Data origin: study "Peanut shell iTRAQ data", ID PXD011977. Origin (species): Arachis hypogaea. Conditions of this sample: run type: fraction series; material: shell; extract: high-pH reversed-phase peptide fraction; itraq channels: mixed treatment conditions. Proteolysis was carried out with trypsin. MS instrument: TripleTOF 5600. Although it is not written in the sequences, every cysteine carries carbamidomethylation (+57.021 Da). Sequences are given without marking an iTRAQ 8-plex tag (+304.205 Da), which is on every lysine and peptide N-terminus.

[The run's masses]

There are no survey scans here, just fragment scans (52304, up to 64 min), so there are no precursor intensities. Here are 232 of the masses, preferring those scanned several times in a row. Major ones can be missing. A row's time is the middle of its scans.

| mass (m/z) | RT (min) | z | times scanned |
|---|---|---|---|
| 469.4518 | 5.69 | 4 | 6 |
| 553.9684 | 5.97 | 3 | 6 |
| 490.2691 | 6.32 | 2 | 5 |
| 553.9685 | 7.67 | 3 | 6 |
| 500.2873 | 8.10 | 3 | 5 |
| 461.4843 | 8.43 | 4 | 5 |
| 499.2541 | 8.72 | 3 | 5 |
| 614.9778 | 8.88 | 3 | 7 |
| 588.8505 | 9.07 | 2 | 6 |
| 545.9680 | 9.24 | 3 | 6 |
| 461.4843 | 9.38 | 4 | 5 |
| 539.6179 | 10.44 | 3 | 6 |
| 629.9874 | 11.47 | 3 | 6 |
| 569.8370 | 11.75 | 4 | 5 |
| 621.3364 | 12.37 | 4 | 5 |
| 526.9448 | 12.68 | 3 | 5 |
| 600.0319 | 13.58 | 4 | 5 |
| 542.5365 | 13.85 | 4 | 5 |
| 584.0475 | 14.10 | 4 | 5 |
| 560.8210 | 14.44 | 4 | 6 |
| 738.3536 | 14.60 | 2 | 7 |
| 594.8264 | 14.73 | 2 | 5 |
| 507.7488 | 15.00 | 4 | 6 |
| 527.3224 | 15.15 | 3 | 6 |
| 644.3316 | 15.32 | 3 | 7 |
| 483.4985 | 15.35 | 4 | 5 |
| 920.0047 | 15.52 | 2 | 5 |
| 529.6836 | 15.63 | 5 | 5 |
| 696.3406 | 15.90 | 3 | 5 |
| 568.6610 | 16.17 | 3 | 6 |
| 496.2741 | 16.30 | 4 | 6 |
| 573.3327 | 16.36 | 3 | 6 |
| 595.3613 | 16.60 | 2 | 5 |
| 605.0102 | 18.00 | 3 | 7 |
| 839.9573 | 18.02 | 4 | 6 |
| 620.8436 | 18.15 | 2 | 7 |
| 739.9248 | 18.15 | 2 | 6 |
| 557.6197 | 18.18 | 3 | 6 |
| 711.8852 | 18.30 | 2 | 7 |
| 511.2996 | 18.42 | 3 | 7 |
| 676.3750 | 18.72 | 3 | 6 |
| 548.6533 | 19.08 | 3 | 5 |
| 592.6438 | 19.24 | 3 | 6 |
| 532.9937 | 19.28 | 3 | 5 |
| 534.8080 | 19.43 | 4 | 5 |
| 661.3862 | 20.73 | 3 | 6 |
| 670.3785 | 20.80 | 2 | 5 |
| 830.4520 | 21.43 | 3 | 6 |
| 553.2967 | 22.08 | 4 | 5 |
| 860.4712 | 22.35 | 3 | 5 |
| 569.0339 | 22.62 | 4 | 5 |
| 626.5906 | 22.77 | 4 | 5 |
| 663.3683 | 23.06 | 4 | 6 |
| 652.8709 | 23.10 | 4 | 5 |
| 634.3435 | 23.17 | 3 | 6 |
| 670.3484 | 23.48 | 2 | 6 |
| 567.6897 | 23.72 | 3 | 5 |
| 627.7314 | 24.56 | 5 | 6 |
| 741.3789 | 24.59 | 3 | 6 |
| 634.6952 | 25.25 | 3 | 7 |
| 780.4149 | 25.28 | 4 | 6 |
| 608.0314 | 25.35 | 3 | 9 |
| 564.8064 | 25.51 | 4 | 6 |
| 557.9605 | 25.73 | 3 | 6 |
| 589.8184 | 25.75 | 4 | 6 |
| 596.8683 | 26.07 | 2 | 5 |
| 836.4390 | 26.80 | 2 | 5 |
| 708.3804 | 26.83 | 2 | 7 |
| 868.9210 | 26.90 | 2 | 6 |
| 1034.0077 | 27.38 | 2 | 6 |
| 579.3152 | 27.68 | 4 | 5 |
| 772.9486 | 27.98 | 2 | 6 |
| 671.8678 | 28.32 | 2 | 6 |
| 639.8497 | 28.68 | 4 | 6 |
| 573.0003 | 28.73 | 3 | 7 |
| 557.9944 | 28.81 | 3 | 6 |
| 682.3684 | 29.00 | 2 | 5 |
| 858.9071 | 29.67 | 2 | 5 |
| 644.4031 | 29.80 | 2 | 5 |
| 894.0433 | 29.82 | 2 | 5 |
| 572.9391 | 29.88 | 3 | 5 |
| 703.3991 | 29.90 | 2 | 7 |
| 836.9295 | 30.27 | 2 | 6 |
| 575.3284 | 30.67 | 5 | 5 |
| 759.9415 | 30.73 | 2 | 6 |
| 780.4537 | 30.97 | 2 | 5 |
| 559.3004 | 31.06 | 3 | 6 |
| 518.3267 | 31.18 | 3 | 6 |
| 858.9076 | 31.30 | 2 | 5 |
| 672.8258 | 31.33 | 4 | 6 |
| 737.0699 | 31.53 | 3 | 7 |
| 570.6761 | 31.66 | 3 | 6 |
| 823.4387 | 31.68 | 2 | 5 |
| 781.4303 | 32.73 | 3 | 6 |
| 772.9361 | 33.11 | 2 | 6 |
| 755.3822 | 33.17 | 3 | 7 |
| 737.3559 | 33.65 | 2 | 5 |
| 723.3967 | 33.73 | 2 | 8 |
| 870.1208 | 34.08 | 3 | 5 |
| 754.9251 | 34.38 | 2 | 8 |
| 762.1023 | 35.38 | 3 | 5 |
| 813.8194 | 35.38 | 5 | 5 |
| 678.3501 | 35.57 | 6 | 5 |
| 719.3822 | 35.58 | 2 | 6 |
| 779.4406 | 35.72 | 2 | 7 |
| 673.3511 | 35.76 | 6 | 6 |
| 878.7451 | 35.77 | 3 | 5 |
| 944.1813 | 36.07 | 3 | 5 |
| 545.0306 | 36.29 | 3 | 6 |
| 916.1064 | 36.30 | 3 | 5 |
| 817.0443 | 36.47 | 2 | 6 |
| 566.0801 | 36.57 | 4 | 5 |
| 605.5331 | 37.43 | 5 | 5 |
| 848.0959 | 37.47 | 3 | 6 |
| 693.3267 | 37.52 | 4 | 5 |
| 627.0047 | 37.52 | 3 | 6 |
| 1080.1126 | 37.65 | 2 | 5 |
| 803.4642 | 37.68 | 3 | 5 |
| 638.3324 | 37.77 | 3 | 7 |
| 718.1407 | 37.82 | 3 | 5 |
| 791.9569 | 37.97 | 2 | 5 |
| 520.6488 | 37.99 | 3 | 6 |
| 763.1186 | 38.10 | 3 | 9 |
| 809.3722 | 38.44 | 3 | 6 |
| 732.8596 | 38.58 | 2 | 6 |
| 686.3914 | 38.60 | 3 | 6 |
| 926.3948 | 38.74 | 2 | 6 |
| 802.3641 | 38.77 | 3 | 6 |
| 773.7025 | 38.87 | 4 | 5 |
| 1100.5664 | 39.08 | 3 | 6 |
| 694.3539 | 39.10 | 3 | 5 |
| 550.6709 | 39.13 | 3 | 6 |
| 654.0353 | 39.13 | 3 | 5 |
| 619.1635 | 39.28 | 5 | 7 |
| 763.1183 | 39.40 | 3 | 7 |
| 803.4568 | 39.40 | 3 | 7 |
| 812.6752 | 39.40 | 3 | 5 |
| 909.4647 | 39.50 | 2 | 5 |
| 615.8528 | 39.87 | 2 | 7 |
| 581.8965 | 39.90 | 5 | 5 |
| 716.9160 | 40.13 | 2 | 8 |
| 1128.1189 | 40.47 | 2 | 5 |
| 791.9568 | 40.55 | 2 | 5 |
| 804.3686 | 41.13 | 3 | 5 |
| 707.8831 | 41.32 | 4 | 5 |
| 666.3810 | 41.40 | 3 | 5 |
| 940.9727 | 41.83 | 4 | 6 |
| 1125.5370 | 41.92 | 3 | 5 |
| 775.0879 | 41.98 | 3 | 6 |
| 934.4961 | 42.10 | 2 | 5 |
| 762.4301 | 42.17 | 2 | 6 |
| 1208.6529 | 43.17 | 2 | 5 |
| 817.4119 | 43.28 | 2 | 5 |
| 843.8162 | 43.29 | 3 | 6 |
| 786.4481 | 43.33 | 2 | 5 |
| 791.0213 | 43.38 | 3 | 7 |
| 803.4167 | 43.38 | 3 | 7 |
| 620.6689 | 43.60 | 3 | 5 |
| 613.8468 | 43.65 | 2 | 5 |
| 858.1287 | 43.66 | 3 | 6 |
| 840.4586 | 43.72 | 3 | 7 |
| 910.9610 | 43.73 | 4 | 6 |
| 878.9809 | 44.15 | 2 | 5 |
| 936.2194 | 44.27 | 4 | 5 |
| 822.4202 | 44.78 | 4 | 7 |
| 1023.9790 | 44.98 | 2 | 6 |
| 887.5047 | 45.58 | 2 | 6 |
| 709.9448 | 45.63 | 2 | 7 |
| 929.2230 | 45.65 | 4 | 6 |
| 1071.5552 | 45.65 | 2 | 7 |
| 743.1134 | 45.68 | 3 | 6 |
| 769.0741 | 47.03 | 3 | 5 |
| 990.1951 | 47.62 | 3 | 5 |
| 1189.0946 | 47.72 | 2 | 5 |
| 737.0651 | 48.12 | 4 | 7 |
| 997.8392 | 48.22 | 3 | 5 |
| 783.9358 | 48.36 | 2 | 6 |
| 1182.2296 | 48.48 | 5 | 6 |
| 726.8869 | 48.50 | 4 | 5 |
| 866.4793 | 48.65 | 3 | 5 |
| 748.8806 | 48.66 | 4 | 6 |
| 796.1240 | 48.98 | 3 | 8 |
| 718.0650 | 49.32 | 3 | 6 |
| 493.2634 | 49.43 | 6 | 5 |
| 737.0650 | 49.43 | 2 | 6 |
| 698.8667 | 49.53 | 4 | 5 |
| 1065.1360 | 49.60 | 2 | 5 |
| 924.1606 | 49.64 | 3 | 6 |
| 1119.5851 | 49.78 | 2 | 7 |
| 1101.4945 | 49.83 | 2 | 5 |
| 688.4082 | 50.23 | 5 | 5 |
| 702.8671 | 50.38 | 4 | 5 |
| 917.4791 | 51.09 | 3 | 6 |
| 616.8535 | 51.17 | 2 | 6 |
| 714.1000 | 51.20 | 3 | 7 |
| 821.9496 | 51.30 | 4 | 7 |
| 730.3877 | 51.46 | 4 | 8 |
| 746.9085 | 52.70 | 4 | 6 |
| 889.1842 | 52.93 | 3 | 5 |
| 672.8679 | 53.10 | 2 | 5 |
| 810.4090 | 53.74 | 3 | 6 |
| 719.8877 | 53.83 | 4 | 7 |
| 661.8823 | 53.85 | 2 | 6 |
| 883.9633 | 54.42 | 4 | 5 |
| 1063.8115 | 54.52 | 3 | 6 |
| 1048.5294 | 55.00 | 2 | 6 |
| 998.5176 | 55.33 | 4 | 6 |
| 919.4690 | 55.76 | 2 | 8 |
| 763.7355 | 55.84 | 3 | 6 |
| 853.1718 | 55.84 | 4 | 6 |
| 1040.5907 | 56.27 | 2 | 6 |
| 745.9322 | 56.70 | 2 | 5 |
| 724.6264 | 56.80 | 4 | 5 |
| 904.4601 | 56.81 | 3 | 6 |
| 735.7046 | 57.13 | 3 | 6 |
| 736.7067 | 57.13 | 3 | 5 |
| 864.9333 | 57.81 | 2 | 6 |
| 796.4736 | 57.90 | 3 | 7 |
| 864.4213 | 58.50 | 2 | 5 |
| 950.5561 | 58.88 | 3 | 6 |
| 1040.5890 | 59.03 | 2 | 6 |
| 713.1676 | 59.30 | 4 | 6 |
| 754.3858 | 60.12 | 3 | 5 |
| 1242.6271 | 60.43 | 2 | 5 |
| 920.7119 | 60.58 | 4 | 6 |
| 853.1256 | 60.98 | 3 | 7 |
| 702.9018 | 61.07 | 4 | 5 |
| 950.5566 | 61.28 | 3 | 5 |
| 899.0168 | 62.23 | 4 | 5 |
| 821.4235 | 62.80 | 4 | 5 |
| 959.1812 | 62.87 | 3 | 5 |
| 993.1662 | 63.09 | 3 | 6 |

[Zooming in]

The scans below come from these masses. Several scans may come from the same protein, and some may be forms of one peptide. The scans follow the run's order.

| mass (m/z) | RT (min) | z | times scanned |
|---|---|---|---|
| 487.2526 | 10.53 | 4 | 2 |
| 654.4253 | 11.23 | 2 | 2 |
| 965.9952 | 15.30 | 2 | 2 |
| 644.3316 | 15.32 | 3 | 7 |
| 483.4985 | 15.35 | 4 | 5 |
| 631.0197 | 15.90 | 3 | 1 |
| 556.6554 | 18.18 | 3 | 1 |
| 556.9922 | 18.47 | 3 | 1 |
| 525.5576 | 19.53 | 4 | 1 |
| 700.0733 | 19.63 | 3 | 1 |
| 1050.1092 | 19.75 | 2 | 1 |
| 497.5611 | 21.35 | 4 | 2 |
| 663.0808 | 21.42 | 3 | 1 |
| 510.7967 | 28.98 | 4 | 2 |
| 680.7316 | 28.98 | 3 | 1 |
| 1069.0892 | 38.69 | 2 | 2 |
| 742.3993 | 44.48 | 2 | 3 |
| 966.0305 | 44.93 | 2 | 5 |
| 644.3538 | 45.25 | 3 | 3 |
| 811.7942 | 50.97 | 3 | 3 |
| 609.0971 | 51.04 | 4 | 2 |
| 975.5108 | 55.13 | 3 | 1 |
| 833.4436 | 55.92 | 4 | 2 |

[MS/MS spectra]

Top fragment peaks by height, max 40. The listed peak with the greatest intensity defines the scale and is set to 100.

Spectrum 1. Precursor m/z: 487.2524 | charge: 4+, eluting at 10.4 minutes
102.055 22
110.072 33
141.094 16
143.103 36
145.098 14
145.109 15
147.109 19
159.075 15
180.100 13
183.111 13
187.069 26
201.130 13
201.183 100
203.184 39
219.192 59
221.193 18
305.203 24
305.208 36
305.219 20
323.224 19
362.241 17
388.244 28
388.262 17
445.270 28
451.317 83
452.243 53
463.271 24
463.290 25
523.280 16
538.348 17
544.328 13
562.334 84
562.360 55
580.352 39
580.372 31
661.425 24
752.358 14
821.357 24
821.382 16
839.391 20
Best match: M(+15.99)ANDSIGEEVEK - 99%
Protein: Phosphoglycerate kinase (Ahy_B08g090732, A0A444Y0J8)
Ion assignments: 451.317 -> y1, 580.352 -> y2, 452.243 -> b1, 523.280 -> b2, 752.358 -> b4, 839.391 -> b5, 562.360 -> y2-H2O, 661.425 -> y3-H2O, 821.382 -> b5-H2O, 102.055 -> imm(E)

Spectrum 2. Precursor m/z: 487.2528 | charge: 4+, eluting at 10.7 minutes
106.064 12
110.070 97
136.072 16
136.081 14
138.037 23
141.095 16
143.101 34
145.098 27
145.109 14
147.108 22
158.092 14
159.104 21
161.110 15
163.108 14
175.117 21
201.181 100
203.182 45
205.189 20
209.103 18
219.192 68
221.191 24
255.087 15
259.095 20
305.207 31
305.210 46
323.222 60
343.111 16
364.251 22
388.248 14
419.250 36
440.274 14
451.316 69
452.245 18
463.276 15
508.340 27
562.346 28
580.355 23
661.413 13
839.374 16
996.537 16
The same precursor as scan 1 and at about the same time. The peaks in common include that scan's b1, b5, y1 and y2.
Best match: M(+15.99)ANDSIGEEVEK - 90%
Protein: Phosphoglycerate kinase (Ahy_B08g090732, A0A444Y0J8)
Ion assignments: 451.316 -> y1, 580.355 -> y2, 452.245 -> b1, 839.374 -> b5, 562.346 -> y2-H2O, 661.413 -> y3-H2O

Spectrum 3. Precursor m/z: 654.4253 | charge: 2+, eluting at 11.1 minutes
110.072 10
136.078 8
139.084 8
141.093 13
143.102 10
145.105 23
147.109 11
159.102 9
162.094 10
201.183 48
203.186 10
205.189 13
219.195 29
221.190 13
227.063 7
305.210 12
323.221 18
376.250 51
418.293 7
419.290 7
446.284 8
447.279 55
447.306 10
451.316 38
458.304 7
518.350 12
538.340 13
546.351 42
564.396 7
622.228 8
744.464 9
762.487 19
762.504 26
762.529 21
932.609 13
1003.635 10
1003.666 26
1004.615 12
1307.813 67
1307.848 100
Best match: AAVPTIK - 95%
Protein: Phosphoglycerate kinase (Ahy_B08g090732, A0A444Y0J8)
Ion assignments: 451.316 -> y1, 564.396 -> y2, 762.504 -> y4, 932.609 -> y6, 376.250 -> b1, 447.279 -> b2, 546.351 -> b3, 744.464 -> b5, 458.304 -> y6-NH3 2+, 419.290 -> a2, 518.350 -> a3, 1307.848 -> prec, 305.210 -> tag ion

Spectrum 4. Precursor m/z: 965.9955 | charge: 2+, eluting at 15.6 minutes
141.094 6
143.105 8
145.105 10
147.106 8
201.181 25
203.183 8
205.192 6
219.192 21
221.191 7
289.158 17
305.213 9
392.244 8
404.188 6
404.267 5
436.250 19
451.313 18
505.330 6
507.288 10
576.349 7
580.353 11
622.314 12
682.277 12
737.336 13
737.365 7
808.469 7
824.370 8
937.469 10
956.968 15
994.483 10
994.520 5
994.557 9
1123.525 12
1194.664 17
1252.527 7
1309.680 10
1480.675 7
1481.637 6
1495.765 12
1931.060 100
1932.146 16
Against scan 1, this peptide measures about 15.00 Da lighter. Shared peaks include that scan's y1 and y2. Shifted by that mass: that scan's b5 to 824.370.
Best match: MAN(+0.98)DSIGEEVEK - 99%
Protein: Phosphoglycerate kinase (Ahy_B08g090732, A0A444Y0J8)
Ion assignments: 451.313 -> y1, 580.353 -> y2, 808.469 -> y4, 994.520 -> y6, 1194.664 -> y8, 1309.680 -> y9, 1495.765 -> y11, 436.250 -> b1, 507.288 -> b2, 622.314 -> b3, 737.336 -> b4, 824.370 -> b5, 937.469 -> b6, 994.483 -> b7, 1123.525 -> b8, 1480.675 -> b11, 305.213 -> tag ion

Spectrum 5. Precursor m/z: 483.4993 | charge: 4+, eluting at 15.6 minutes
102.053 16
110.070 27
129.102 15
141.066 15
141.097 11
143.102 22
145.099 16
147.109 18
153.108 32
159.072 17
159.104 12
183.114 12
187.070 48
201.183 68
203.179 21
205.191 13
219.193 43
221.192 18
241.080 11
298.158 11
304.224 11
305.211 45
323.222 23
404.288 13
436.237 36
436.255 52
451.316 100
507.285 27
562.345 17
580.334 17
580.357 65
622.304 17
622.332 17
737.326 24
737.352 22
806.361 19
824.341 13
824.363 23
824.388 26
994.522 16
Same neutral mass as scan 4, at another charge and at about the same time. Shared peaks include that scan's b1, b2, b4, b5, y1, y2 and y6.
Best match: MAN(+0.98)DSIGEEVEK - 98%
Protein: Phosphoglycerate kinase (Ahy_B08g090732, A0A444Y0J8)
Ion assignments: 451.316 -> y1, 580.357 -> y2, 994.522 -> y6, 436.255 -> b1, 507.285 -> b2, 737.352 -> b4, 824.388 -> b5, 562.345 -> y2-H2O, 806.361 -> b5-H2O, 102.053 -> imm(E), 305.211 -> tag ion

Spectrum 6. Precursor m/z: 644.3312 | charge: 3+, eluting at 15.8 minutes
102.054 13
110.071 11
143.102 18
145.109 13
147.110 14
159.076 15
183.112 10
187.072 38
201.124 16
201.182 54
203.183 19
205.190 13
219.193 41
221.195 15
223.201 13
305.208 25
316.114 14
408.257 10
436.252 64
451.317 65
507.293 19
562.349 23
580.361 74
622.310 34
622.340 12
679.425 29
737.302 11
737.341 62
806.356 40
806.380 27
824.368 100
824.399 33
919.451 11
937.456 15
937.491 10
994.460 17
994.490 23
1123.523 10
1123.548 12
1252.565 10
Same neutral mass as scan 5, at another charge and at about the same time. The peaks in common include scan 5's b1, b2, b4, y1 and y2.
Best match: MAN(+0.98)DSIGEEVEK - 99%
Protein: Phosphoglycerate kinase (Ahy_B08g090732, A0A444Y0J8)
Ion assignments: 451.317 -> y1, 580.361 -> y2, 679.425 -> y3, 436.252 -> b1, 507.293 -> b2, 622.310 -> b3, 737.341 -> b4, 824.368 -> b5, 937.456 -> b6, 994.490 -> b7, 1123.523 -> b8, 1252.565 -> b9, 562.349 -> y2-H2O, 806.356 -> b5-H2O, 919.451 -> b6-H2O, 408.257 -> a1, 159.076 -> internal AN(+0.98)-CO, 183.112 -> internal SI-H2O, 187.072 -> internal AN(+0.98), 201.124 -> internal SI, 316.114 -> internal GEE, 102.054 -> imm(E)

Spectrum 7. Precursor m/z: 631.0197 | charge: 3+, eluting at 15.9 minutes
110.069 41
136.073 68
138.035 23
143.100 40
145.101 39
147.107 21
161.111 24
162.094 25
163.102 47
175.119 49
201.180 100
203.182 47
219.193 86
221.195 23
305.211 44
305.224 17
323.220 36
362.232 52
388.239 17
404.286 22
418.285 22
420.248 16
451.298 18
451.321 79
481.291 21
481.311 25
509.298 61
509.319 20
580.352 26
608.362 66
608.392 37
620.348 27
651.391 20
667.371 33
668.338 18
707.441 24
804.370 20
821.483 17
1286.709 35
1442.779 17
Best match: GFVVNQAGYAEK - 99%
Protein: PX domain-containing protein (Ahy_B07g088085, A0A444YDM6)
Ion assignments: 451.321 -> y1, 580.352 -> y2, 651.391 -> y3, 362.232 -> b1, 509.298 -> b2, 608.362 -> b3, 707.441 -> b4, 821.483 -> b5, 481.311 -> a2, 136.073 -> imm(Y), 305.211 -> tag ion

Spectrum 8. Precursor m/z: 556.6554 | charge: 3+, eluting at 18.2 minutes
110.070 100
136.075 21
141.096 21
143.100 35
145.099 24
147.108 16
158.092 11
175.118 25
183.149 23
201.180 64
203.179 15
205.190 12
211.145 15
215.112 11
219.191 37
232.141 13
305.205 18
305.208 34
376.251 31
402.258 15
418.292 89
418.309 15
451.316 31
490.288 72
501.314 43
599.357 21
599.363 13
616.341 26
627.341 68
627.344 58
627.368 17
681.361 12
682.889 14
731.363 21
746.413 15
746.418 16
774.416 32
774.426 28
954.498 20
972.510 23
Best match: LHLATFDDK - 50%; else PVQSSVRTYLGR at M+1 - 15%
The evidence is split between these peptides.
Protein: Glycoside hydrolase family 5 domain-containing protein (Ahy_A02g005385, A0A445E6U9), if the peptide is right
Ion assignments, assuming the first: 451.316 -> y1, 681.361 -> y3, 418.292 -> b1, 110.070 -> imm(H)
Likely also present: ANHFPTPLEVSNKDDVAVGR [z=5] - 175.118 -> y1, 232.141 -> y2, 501.314 -> y5, 616.341 -> y6, 731.363 -> y7, 774.416 -> b4

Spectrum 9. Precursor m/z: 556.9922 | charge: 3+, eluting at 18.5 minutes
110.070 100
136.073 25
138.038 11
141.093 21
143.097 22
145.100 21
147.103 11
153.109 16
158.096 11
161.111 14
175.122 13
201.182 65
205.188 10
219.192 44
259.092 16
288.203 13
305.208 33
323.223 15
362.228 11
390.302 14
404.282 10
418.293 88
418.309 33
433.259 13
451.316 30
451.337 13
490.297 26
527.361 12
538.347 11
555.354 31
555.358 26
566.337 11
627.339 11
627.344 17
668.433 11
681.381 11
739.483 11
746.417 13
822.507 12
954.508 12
Best match: LHLATFDDK at M+1 - 99%
Protein: Glycoside hydrolase family 5 domain-containing protein (Ahy_A02g005385, A0A445E6U9)
Ion assignments: 451.316 -> y1, 566.337 -> y2, 681.381 -> y3, 418.293 -> b1, 555.354 -> b2, 668.433 -> b3, 739.483 -> b4, 822.507 -> b5-H2O, 390.302 -> a1, 527.361 -> a2, 110.070 -> imm(H), 305.208 -> tag ion

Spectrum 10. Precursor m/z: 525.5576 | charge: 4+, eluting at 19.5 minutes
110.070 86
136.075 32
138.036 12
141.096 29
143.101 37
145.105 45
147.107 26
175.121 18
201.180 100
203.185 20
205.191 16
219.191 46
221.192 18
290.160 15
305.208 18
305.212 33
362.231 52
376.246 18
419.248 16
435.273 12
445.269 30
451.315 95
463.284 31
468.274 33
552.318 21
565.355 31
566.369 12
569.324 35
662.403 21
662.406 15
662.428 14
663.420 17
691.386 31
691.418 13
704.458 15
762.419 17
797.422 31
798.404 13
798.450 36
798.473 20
Best match: GTLDAIGLHPDGPVK at M+1 - 80%
Protein: Protein-lysine N-methyltransferase Ahy_B04g071885 (Ahy_B04g071885, A0A444ZLW1), if the peptide is right
Ion assignments: 451.315 -> y1, 704.458 -> y4, 362.231 -> b1, 463.284 -> b2, 691.386 -> b4, 762.419 -> b5, 445.269 -> b2-H2O, 110.070 -> imm(H), 305.212 -> tag ion

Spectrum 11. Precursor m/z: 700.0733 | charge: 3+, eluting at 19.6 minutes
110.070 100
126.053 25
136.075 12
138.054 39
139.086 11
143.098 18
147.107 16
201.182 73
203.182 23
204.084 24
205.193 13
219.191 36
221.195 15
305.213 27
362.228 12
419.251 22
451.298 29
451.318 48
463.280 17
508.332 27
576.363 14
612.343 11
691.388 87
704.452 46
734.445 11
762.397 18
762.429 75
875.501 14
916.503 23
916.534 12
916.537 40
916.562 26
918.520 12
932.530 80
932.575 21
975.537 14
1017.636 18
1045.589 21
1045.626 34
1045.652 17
Best match: GTLDAIGLHPDGPVK - 99%
Protein: Protein-lysine N-methyltransferase Ahy_B04g071885 (Ahy_B04g071885, A0A444ZLW1)
Ion assignments: 451.318 -> y1, 704.452 -> y4, 916.537 -> y6, 362.228 -> b1, 463.280 -> b2, 576.363 -> b3, 691.388 -> b4, 762.429 -> b5, 875.501 -> b6, 932.530 -> b7, 1045.626 -> b8, 110.070 -> imm(H), 305.213 -> tag ion

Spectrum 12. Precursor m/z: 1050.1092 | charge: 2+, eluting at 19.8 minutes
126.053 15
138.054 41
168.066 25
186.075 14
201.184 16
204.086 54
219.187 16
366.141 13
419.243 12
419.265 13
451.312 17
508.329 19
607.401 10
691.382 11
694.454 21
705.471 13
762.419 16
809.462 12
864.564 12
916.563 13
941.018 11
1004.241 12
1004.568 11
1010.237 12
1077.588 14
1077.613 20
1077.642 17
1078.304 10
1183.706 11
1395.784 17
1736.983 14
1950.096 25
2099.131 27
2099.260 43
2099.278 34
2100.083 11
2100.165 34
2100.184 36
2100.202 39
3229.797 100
Best match: GTLDAIGLHPDGPVK at M+1 - 45%
Protein: Protein-lysine N-methyltransferase Ahy_B04g071885 (Ahy_B04g071885, A0A444ZLW1), if the peptide is right
Ion assignments: 451.312 -> y1, 1736.983 -> y14, 691.382 -> b4, 762.419 -> b5, 809.462 -> y13-H2O 2+

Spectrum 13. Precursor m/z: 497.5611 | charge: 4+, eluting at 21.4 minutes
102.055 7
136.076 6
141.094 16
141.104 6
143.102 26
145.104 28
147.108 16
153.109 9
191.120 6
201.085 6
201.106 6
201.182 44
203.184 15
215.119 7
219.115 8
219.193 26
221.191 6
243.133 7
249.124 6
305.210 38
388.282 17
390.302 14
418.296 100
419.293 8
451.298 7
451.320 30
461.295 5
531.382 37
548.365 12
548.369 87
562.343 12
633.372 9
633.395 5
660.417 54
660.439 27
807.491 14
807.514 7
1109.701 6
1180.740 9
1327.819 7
Best match: IIEFAEKPK - 99%
Protein: Glucose-1-phosphate adenylyltransferase (Ahy_B07g088868, A0A444YFQ5)
Ion assignments: 451.320 -> y1, 548.369 -> y2, 1109.701 -> y4, 1180.740 -> y5, 1327.819 -> y6, 418.296 -> b1, 531.382 -> b2, 660.417 -> b3, 807.491 -> b4, 390.302 -> a1, 201.085 -> internal AE, 219.115 -> internal FA, 243.133 -> internal IE, 102.055 -> imm(E), 305.210 -> tag ion

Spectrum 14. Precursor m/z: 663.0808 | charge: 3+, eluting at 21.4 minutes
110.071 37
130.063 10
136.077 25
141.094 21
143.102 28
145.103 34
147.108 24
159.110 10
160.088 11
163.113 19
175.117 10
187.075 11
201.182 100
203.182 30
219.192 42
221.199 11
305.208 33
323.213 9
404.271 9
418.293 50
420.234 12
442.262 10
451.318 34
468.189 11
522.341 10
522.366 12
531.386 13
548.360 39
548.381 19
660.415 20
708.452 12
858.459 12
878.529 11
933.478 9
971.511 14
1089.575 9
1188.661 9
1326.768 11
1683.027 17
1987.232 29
The same neutral mass as scan 13, in a different charge state and at about the same time. The peaks in common include that scan's b1, b2, b3, y1 and y2.
Best match: IIEFAEKPK - 99%
Protein: Glucose-1-phosphate adenylyltransferase (Ahy_B07g088868, A0A444YFQ5)
Ion assignments: 451.318 -> y1, 548.381 -> y2, 418.293 -> b1, 531.386 -> b2, 660.415 -> b3, 878.529 -> b5, 1987.232 -> prec

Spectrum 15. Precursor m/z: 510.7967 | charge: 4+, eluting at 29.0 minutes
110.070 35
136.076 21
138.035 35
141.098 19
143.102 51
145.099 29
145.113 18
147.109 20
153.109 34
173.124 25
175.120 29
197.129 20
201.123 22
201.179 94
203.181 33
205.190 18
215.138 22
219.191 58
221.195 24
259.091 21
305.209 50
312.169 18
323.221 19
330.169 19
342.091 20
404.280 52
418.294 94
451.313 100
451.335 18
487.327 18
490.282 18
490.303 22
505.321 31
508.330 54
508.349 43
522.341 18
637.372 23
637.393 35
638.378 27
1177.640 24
Best match: ISTGGGASLELLEGK - 80%
Protein: Phosphoglycerate kinase (Ahy_B08g090732, A0A444Y0J8), if the peptide is right
Ion assignments: 451.313 -> y1, 508.330 -> y2, 637.372 -> y3, 418.294 -> b1, 505.321 -> b2, 1177.640 -> b10, 305.209 -> tag ion

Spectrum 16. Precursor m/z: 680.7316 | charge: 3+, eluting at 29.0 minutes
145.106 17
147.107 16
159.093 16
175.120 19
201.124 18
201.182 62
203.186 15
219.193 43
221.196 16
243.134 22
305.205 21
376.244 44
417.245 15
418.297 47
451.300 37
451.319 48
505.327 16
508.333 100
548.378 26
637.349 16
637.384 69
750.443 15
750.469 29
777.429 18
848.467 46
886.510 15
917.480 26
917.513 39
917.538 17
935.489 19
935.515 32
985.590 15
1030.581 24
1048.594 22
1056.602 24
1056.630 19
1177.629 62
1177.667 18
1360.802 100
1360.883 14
Best match: ISTGGGASLELLEGK - 99%
Protein: Phosphoglycerate kinase (Ahy_B08g090732, A0A444Y0J8)
Ion assignments: 451.319 -> y1, 508.333 -> y2, 637.384 -> y3, 750.469 -> y4, 418.297 -> b1, 505.327 -> b2, 777.429 -> b6, 848.467 -> b7, 935.515 -> b8, 1048.594 -> b9, 1177.629 -> b10, 917.513 -> b8-H2O, 1030.581 -> b9-H2O, 201.124 -> internal SL, 243.134 -> internal LE

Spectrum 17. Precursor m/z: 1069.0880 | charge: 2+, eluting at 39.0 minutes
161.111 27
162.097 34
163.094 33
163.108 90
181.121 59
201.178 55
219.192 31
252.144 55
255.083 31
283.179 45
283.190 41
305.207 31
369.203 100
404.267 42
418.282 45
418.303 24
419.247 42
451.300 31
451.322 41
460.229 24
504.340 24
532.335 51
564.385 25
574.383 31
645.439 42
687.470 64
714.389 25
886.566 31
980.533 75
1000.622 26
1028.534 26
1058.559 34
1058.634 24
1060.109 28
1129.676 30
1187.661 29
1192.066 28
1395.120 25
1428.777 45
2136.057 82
Best match: none found

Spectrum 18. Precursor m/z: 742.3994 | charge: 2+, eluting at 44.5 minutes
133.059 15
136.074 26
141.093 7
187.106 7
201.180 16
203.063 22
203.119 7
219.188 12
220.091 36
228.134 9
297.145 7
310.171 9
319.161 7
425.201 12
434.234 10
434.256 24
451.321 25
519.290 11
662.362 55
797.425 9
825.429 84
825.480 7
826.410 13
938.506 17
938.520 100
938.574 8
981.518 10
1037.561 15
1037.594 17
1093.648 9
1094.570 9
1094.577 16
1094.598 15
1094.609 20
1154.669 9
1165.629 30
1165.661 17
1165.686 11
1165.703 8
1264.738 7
Best match: ELDYLVGAVSN - 99%
Protein: Phosphoglycerate kinase (Ahy_B08g090732, A0A444Y0J8)
Ion assignments: 133.059 -> y1, 220.091 -> y2, 319.161 -> y3, 434.256 -> b1, 662.362 -> b3, 825.429 -> b4, 938.520 -> b5, 1037.594 -> b6, 1094.598 -> b7, 1165.629 -> b8, 203.063 -> y2-NH3, 187.106 -> internal VS, 228.134 -> internal VGA, 136.074 -> imm(Y)

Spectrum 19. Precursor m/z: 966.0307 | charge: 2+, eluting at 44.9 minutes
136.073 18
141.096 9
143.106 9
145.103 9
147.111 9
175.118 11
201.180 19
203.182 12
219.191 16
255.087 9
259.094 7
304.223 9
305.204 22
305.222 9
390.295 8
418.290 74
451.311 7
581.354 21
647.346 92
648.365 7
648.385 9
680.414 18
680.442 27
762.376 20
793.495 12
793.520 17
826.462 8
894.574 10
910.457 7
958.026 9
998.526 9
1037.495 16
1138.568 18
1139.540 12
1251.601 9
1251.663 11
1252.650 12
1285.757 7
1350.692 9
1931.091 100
Best match: IYVLTQFN(+0.98)SASLNR - 98%
Protein: Glucose-1-phosphate adenylyltransferase (Ahy_B07g088868, A0A444YFQ5)
Ion assignments: 175.118 -> y1, 647.346 -> y6, 762.376 -> y7, 1037.495 -> y9, 1138.568 -> y10, 1350.692 -> y12, 418.290 -> b1, 581.354 -> b2, 793.520 -> b4, 894.574 -> b5, 390.295 -> a1, 136.073 -> imm(Y)

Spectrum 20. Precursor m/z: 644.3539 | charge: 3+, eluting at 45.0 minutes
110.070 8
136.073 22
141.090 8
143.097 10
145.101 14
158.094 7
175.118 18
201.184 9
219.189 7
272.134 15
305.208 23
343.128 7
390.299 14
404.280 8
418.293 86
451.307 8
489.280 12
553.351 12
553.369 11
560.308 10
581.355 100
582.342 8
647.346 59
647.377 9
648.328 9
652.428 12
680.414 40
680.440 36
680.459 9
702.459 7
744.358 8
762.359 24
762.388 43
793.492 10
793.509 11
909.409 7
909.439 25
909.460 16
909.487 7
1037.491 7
Same neutral mass as scan 19, at another charge and at about the same time. Shared peaks include scan 19's b1, b2, b4, y1, y6, y7 and y9.
Best match: IYVLTQFN(+0.98)SASLNR - 99%
Protein: Glucose-1-phosphate adenylyltransferase (Ahy_B07g088868, A0A444YFQ5)
Ion assignments: 175.118 -> y1, 489.280 -> y4, 560.308 -> y5, 647.346 -> y6, 762.388 -> y7, 909.439 -> y8, 1037.491 -> y9, 418.293 -> b1, 581.355 -> b2, 680.440 -> b3, 793.509 -> b4, 158.094 -> y1-NH3, 272.134 -> y2-NH3, 744.358 -> y7-H2O, 390.299 -> a1, 553.369 -> a2, 652.428 -> a3, 136.073 -> imm(Y)

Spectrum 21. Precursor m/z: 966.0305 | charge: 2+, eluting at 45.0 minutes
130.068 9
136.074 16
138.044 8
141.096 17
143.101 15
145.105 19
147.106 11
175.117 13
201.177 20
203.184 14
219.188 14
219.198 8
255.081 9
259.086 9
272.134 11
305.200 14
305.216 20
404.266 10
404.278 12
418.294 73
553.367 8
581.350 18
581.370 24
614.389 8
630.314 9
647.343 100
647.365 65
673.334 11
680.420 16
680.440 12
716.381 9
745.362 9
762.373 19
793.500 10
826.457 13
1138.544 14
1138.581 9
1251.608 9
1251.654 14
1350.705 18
Same precursor as scan 19 and at about the same time. The peaks in common include scan 19's b1, b2, y1, y6, y7, y10 and y12.
Best match: IYVLTQFN(+0.98)SASLNR - 99%
Protein: Glucose-1-phosphate adenylyltransferase (Ahy_B07g088868, A0A444YFQ5)
Ion assignments: 175.117 -> y1, 647.343 -> y6, 762.373 -> y7, 1138.544 -> y10, 1251.654 -> y11, 1350.705 -> y12, 418.294 -> b1, 581.350 -> b2, 680.420 -> b3, 793.500 -> b4, 272.134 -> y2-NH3, 630.314 -> y6-NH3, 745.362 -> y7-NH3, 553.367 -> a2, 136.074 -> imm(Y)

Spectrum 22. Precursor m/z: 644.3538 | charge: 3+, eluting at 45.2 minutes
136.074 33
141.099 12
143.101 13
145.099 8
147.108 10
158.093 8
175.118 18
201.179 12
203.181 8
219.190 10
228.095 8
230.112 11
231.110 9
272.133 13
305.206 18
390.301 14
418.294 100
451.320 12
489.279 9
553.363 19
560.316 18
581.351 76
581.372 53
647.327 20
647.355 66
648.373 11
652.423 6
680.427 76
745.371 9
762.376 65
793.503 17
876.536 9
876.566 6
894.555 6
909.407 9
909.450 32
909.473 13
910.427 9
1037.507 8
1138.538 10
The same precursor as scan 20 and at about the same time. Shared peaks include that scan's b4, y1, y4, y5, y6, y7, y8 and y9.
Best match: IYVLTQFN(+0.98)SASLNR - 99%
Protein: Glucose-1-phosphate adenylyltransferase (Ahy_B07g088868, A0A444YFQ5)
Ion assignments: 175.118 -> y1, 489.279 -> y4, 560.316 -> y5, 647.355 -> y6, 762.376 -> y7, 909.450 -> y8, 1037.507 -> y9, 1138.538 -> y10, 418.294 -> b1, 581.351 -> b2, 680.427 -> b3, 793.503 -> b4, 894.555 -> b5, 158.093 -> y1-NH3, 272.133 -> y2-NH3, 876.536 -> b5-H2O, 390.301 -> a1, 553.363 -> a2, 652.423 -> a3, 230.112 -> internal TQ, 136.074 -> imm(Y)

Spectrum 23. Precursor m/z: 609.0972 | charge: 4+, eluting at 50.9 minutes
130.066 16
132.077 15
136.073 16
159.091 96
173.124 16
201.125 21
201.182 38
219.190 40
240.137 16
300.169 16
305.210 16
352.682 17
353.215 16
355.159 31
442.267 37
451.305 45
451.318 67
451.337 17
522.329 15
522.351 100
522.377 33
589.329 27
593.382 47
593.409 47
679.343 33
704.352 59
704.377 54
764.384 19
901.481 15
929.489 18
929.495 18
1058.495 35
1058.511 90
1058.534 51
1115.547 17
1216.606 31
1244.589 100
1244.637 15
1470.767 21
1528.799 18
Best match: HFDPQEWILGLSLAAK - 99%
Protein: Glycoside hydrolase family 5 domain-containing protein (Ahy_A02g005385, A0A445E6U9)
Ion assignments: 451.318 -> y1, 522.351 -> y2, 593.382 -> y3, 442.267 -> b1, 589.329 -> b2, 704.377 -> b3, 352.682 -> b3 2+, 929.489 -> b5, 1058.511 -> b6, 1244.589 -> b7, 679.343 -> b8 2+, 1470.767 -> b9, 764.384 -> b10 2+, 901.481 -> a5, 300.169 -> internal WI, 355.159 -> internal PQE, 159.091 -> imm(W), 305.210 -> tag ion

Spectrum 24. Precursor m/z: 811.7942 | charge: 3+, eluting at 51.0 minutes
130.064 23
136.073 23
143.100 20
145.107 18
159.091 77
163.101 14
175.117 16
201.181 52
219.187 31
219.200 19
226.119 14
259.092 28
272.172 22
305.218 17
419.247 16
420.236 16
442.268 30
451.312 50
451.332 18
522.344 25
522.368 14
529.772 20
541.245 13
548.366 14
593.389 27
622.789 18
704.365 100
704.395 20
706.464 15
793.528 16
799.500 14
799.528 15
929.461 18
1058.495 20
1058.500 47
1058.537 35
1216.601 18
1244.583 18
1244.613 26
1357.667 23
The same neutral mass as scan 23, in a different charge state and at about the same time. The peaks in common include scan 23's b1, b3, b7, y1, y2 and y3.
Best match: HFDPQEWILGLSLAAK - 99%
Protein: Glycoside hydrolase family 5 domain-containing protein (Ahy_A02g005385, A0A445E6U9)
Ion assignments: 451.312 -> y1, 522.344 -> y2, 593.389 -> y3, 706.464 -> y4, 442.268 -> b1, 704.365 -> b3, 929.461 -> b5, 1058.537 -> b6, 529.772 -> b6 2+, 1244.613 -> b7, 622.789 -> b7 2+, 1357.667 -> b8, 1216.601 -> a7, 226.119 -> internal PQ, 159.091 -> imm(W)

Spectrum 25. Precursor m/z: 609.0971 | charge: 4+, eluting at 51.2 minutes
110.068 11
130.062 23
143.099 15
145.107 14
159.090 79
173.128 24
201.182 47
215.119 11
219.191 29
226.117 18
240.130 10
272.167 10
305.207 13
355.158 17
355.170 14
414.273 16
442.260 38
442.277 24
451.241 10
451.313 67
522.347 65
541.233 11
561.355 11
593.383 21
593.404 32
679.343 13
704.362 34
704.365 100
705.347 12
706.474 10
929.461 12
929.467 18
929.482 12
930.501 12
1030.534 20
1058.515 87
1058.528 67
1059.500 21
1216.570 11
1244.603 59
Same precursor as scan 23 and at about the same time. The peaks in common include that scan's b3, b5, b6, b7, b8 2+, y1, y2 and y3.
Best match: HFDPQEWILGLSLAAK - 99%
Protein: Glycoside hydrolase family 5 domain-containing protein (Ahy_A02g005385, A0A445E6U9)
Ion assignments: 451.313 -> y1, 522.347 -> y2, 593.383 -> y3, 706.474 -> y4, 442.277 -> b1, 704.365 -> b3, 929.482 -> b5, 1058.515 -> b6, 1244.603 -> b7, 679.343 -> b8 2+, 414.273 -> a1, 561.355 -> a2, 226.117 -> internal PQ, 355.158 -> internal PQE, 159.090 -> imm(W)

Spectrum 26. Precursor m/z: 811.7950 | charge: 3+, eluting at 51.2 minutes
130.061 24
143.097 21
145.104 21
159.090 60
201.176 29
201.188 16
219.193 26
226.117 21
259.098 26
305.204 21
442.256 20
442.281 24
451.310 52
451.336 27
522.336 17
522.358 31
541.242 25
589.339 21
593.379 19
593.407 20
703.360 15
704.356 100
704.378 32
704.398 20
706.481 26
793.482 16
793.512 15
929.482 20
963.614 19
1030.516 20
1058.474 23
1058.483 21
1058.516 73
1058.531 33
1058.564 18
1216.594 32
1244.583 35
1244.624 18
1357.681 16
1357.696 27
Same precursor as scan 24 and at about the same time. The peaks in common include that scan's b3, b5, b6, b8, y1 and y4.
Best match: HFDPQEWILGLSLAAK - 99%
Protein: Glycoside hydrolase family 5 domain-containing protein (Ahy_A02g005385, A0A445E6U9)
Ion assignments: 451.310 -> y1, 522.358 -> y2, 706.481 -> y4, 793.512 -> y5, 963.614 -> y7, 589.339 -> b2, 704.356 -> b3, 929.482 -> b5, 1058.516 -> b6, 1244.583 -> b7, 1357.681 -> b8, 226.117 -> internal PQ, 541.242 -> internal PQEW, 159.090 -> imm(W)

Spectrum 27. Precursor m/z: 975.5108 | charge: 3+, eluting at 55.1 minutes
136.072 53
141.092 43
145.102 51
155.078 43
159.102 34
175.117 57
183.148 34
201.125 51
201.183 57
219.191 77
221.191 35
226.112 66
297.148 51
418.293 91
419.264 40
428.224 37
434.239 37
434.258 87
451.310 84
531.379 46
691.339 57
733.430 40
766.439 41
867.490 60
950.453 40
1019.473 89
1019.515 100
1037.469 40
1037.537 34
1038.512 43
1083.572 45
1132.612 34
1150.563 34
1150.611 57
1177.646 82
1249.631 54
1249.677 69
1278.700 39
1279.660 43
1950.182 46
Best match: EQETSASLVPGAATTFYTYLITTR - 90%
Protein: PX domain-containing protein (Ahy_B07g088085, A0A444YDM6)
Ion assignments: 175.117 -> y1, 766.439 -> y6, 867.490 -> y7, 1177.646 -> y9, 1278.700 -> y10, 434.258 -> b1, 1150.611 -> b8, 1249.677 -> b9, 1019.515 -> b7-H2O

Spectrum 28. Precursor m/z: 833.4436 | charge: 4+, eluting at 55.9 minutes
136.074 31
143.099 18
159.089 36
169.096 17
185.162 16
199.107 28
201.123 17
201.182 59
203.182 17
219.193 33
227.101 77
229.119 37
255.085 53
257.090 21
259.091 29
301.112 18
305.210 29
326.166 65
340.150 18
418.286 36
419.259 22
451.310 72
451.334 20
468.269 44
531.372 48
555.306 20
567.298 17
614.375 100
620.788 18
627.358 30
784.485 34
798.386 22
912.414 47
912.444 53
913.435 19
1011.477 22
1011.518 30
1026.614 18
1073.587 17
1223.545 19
Best match: YSNENVNDALVELDVPEVIEGIYK - 90%
Protein: Glycoside hydrolase family 5 domain-containing protein (Ahy_A02g005385, A0A445E6U9)
Ion assignments: 451.310 -> y1, 614.375 -> y2, 784.485 -> y4, 1026.614 -> y6, 468.269 -> b1, 555.306 -> b2, 798.386 -> b4, 912.444 -> b5, 1011.518 -> b6, 1223.545 -> b8-NH3, 301.112 -> internal NDA, 136.074 -> imm(Y), 305.210 -> tag ion

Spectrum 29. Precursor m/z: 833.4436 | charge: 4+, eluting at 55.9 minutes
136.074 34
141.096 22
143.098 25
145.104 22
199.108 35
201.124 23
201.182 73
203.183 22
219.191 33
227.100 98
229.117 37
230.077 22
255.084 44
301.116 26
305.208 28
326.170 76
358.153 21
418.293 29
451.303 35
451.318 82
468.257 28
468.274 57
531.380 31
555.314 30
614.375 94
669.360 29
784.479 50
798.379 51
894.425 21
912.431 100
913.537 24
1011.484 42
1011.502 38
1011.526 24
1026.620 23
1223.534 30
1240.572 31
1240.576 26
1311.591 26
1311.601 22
The same precursor as scan 28 and at about the same time. The peaks in common include that scan's b2, b4, b5, b6, y1, y2, y4 and y6.
Best match: YSNENVNDALVELDVPEVIEGIYK - 99%
Protein: Glycoside hydrolase family 5 domain-containing protein (Ahy_A02g005385, A0A445E6U9)
Ion assignments: 451.318 -> y1, 614.375 -> y2, 784.479 -> y4, 913.537 -> y5, 1026.620 -> y6, 468.274 -> b1, 555.314 -> b2, 669.360 -> b3, 798.379 -> b4, 912.431 -> b5, 1011.502 -> b6, 1240.576 -> b8, 1311.601 -> b9, 894.425 -> b5-H2O, 1223.534 -> b8-NH3, 199.108 -> internal PE-CO, 201.124 -> internal VE-CO, 227.100 -> internal PE, 229.117 -> internal VE, 230.077 -> internal ND, 301.116 -> internal NDA, 326.170 -> internal VPE, 136.074 -> imm(Y)

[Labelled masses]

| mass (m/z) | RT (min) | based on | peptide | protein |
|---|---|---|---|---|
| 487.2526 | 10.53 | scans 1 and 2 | M(+15.99)ANDSIGEEVEK | Phosphoglycerate kinase (A0A444Y0J8) |
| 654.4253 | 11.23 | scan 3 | AAVPTIK | Phosphoglycerate kinase (A0A444Y0J8) |
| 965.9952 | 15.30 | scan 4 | MAN(+0.98)DSIGEEVEK | Phosphoglycerate kinase (A0A444Y0J8) |
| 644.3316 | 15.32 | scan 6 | MAN(+0.98)DSIGEEVEK | Phosphoglycerate kinase (A0A444Y0J8) |
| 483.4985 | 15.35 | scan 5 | MAN(+0.98)DSIGEEVEK | Phosphoglycerate kinase (A0A444Y0J8) |
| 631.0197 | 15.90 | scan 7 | GFVVNQAGYAEK | PX domain-containing protein (A0A444YDM6) |
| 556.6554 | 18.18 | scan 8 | LHLATFDDK (uncertain) | Glycoside hydrolase family 5 domain-containing protein (A0A445E6U9), if the peptide is right |
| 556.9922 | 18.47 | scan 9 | LHLATFDDK at M+1 | Glycoside hydrolase family 5 domain-containing protein (A0A445E6U9) |
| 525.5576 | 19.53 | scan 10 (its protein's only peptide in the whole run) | GTLDAIGLHPDGPVK at M+1 (uncertain) | Protein-lysine N-methyltransferase Ahy_B04g071885 (A0A444ZLW1), if the peptide is right (rests on one peptide) |
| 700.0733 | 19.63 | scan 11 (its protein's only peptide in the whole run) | GTLDAIGLHPDGPVK | Protein-lysine N-methyltransferase Ahy_B04g071885 (A0A444ZLW1) (rests on one peptide) |
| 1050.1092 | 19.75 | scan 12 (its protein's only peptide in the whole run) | GTLDAIGLHPDGPVK at M+1 (only a guess) | Protein-lysine N-methyltransferase Ahy_B04g071885 (A0A444ZLW1), if the peptide is right (rests on one peptide) |
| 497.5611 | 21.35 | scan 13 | IIEFAEKPK | Glucose-1-phosphate adenylyltransferase (A0A444YFQ5) |
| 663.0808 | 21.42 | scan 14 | IIEFAEKPK | Glucose-1-phosphate adenylyltransferase (A0A444YFQ5) |
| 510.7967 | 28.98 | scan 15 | ISTGGGASLELLEGK (uncertain) | Phosphoglycerate kinase (A0A444Y0J8), if the peptide is right |
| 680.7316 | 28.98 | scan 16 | ISTGGGASLELLEGK | Phosphoglycerate kinase (A0A444Y0J8) |
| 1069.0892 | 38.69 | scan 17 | not assigned | - |
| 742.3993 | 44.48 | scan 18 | ELDYLVGAVSN | Phosphoglycerate kinase (A0A444Y0J8) |
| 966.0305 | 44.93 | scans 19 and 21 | IYVLTQFN(+0.98)SASLNR | Glucose-1-phosphate adenylyltransferase (A0A444YFQ5) |
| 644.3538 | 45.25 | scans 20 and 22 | IYVLTQFN(+0.98)SASLNR | Glucose-1-phosphate adenylyltransferase (A0A444YFQ5) |
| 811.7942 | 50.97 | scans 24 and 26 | HFDPQEWILGLSLAAK | Glycoside hydrolase family 5 domain-containing protein (A0A445E6U9) |
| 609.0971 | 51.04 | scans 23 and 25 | HFDPQEWILGLSLAAK | Glycoside hydrolase family 5 domain-containing protein (A0A445E6U9) |
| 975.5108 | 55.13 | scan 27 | EQETSASLVPGAATTFYTYLITTR | PX domain-containing protein (A0A444YDM6) |
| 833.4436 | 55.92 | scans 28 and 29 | YSNENVNDALVELDVPEVIEGIYK | Glycoside hydrolase family 5 domain-containing protein (A0A445E6U9) |

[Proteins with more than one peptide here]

- Scans 1, 2, 3, 4, 5, 6, 16 and 18: 4 peptides of Phosphoglycerate kinase (Ahy_B08g090732, A0A444Y0J8). These scans cover residues 44-50, 94-105, 179-189 and 403-417 of its 428 residues. Scan 15 may belong here too.
- Scans 7 and 27: 2 peptides of PX domain-containing protein (Ahy_B07g088085, A0A444YDM6). These scans cover residues 124-147 and 518-529 of its 713 residues.
- Scans 9, 23, 24, 25, 26, 28 and 29: 3 peptides of Glycoside hydrolase family 5 domain-containing protein (Ahy_A02g005385, A0A445E6U9). These scans cover residues 97-120, 174-189 and 488-496 of its 542 residues. Scan 8 may belong here too.
- Scans 13, 14, 19, 20, 21 and 22: 2 peptides of Glucose-1-phosphate adenylyltransferase (Ahy_B07g088868, A0A444YFQ5). These scans cover residues 140-153 and 262-270 of its 521 residues.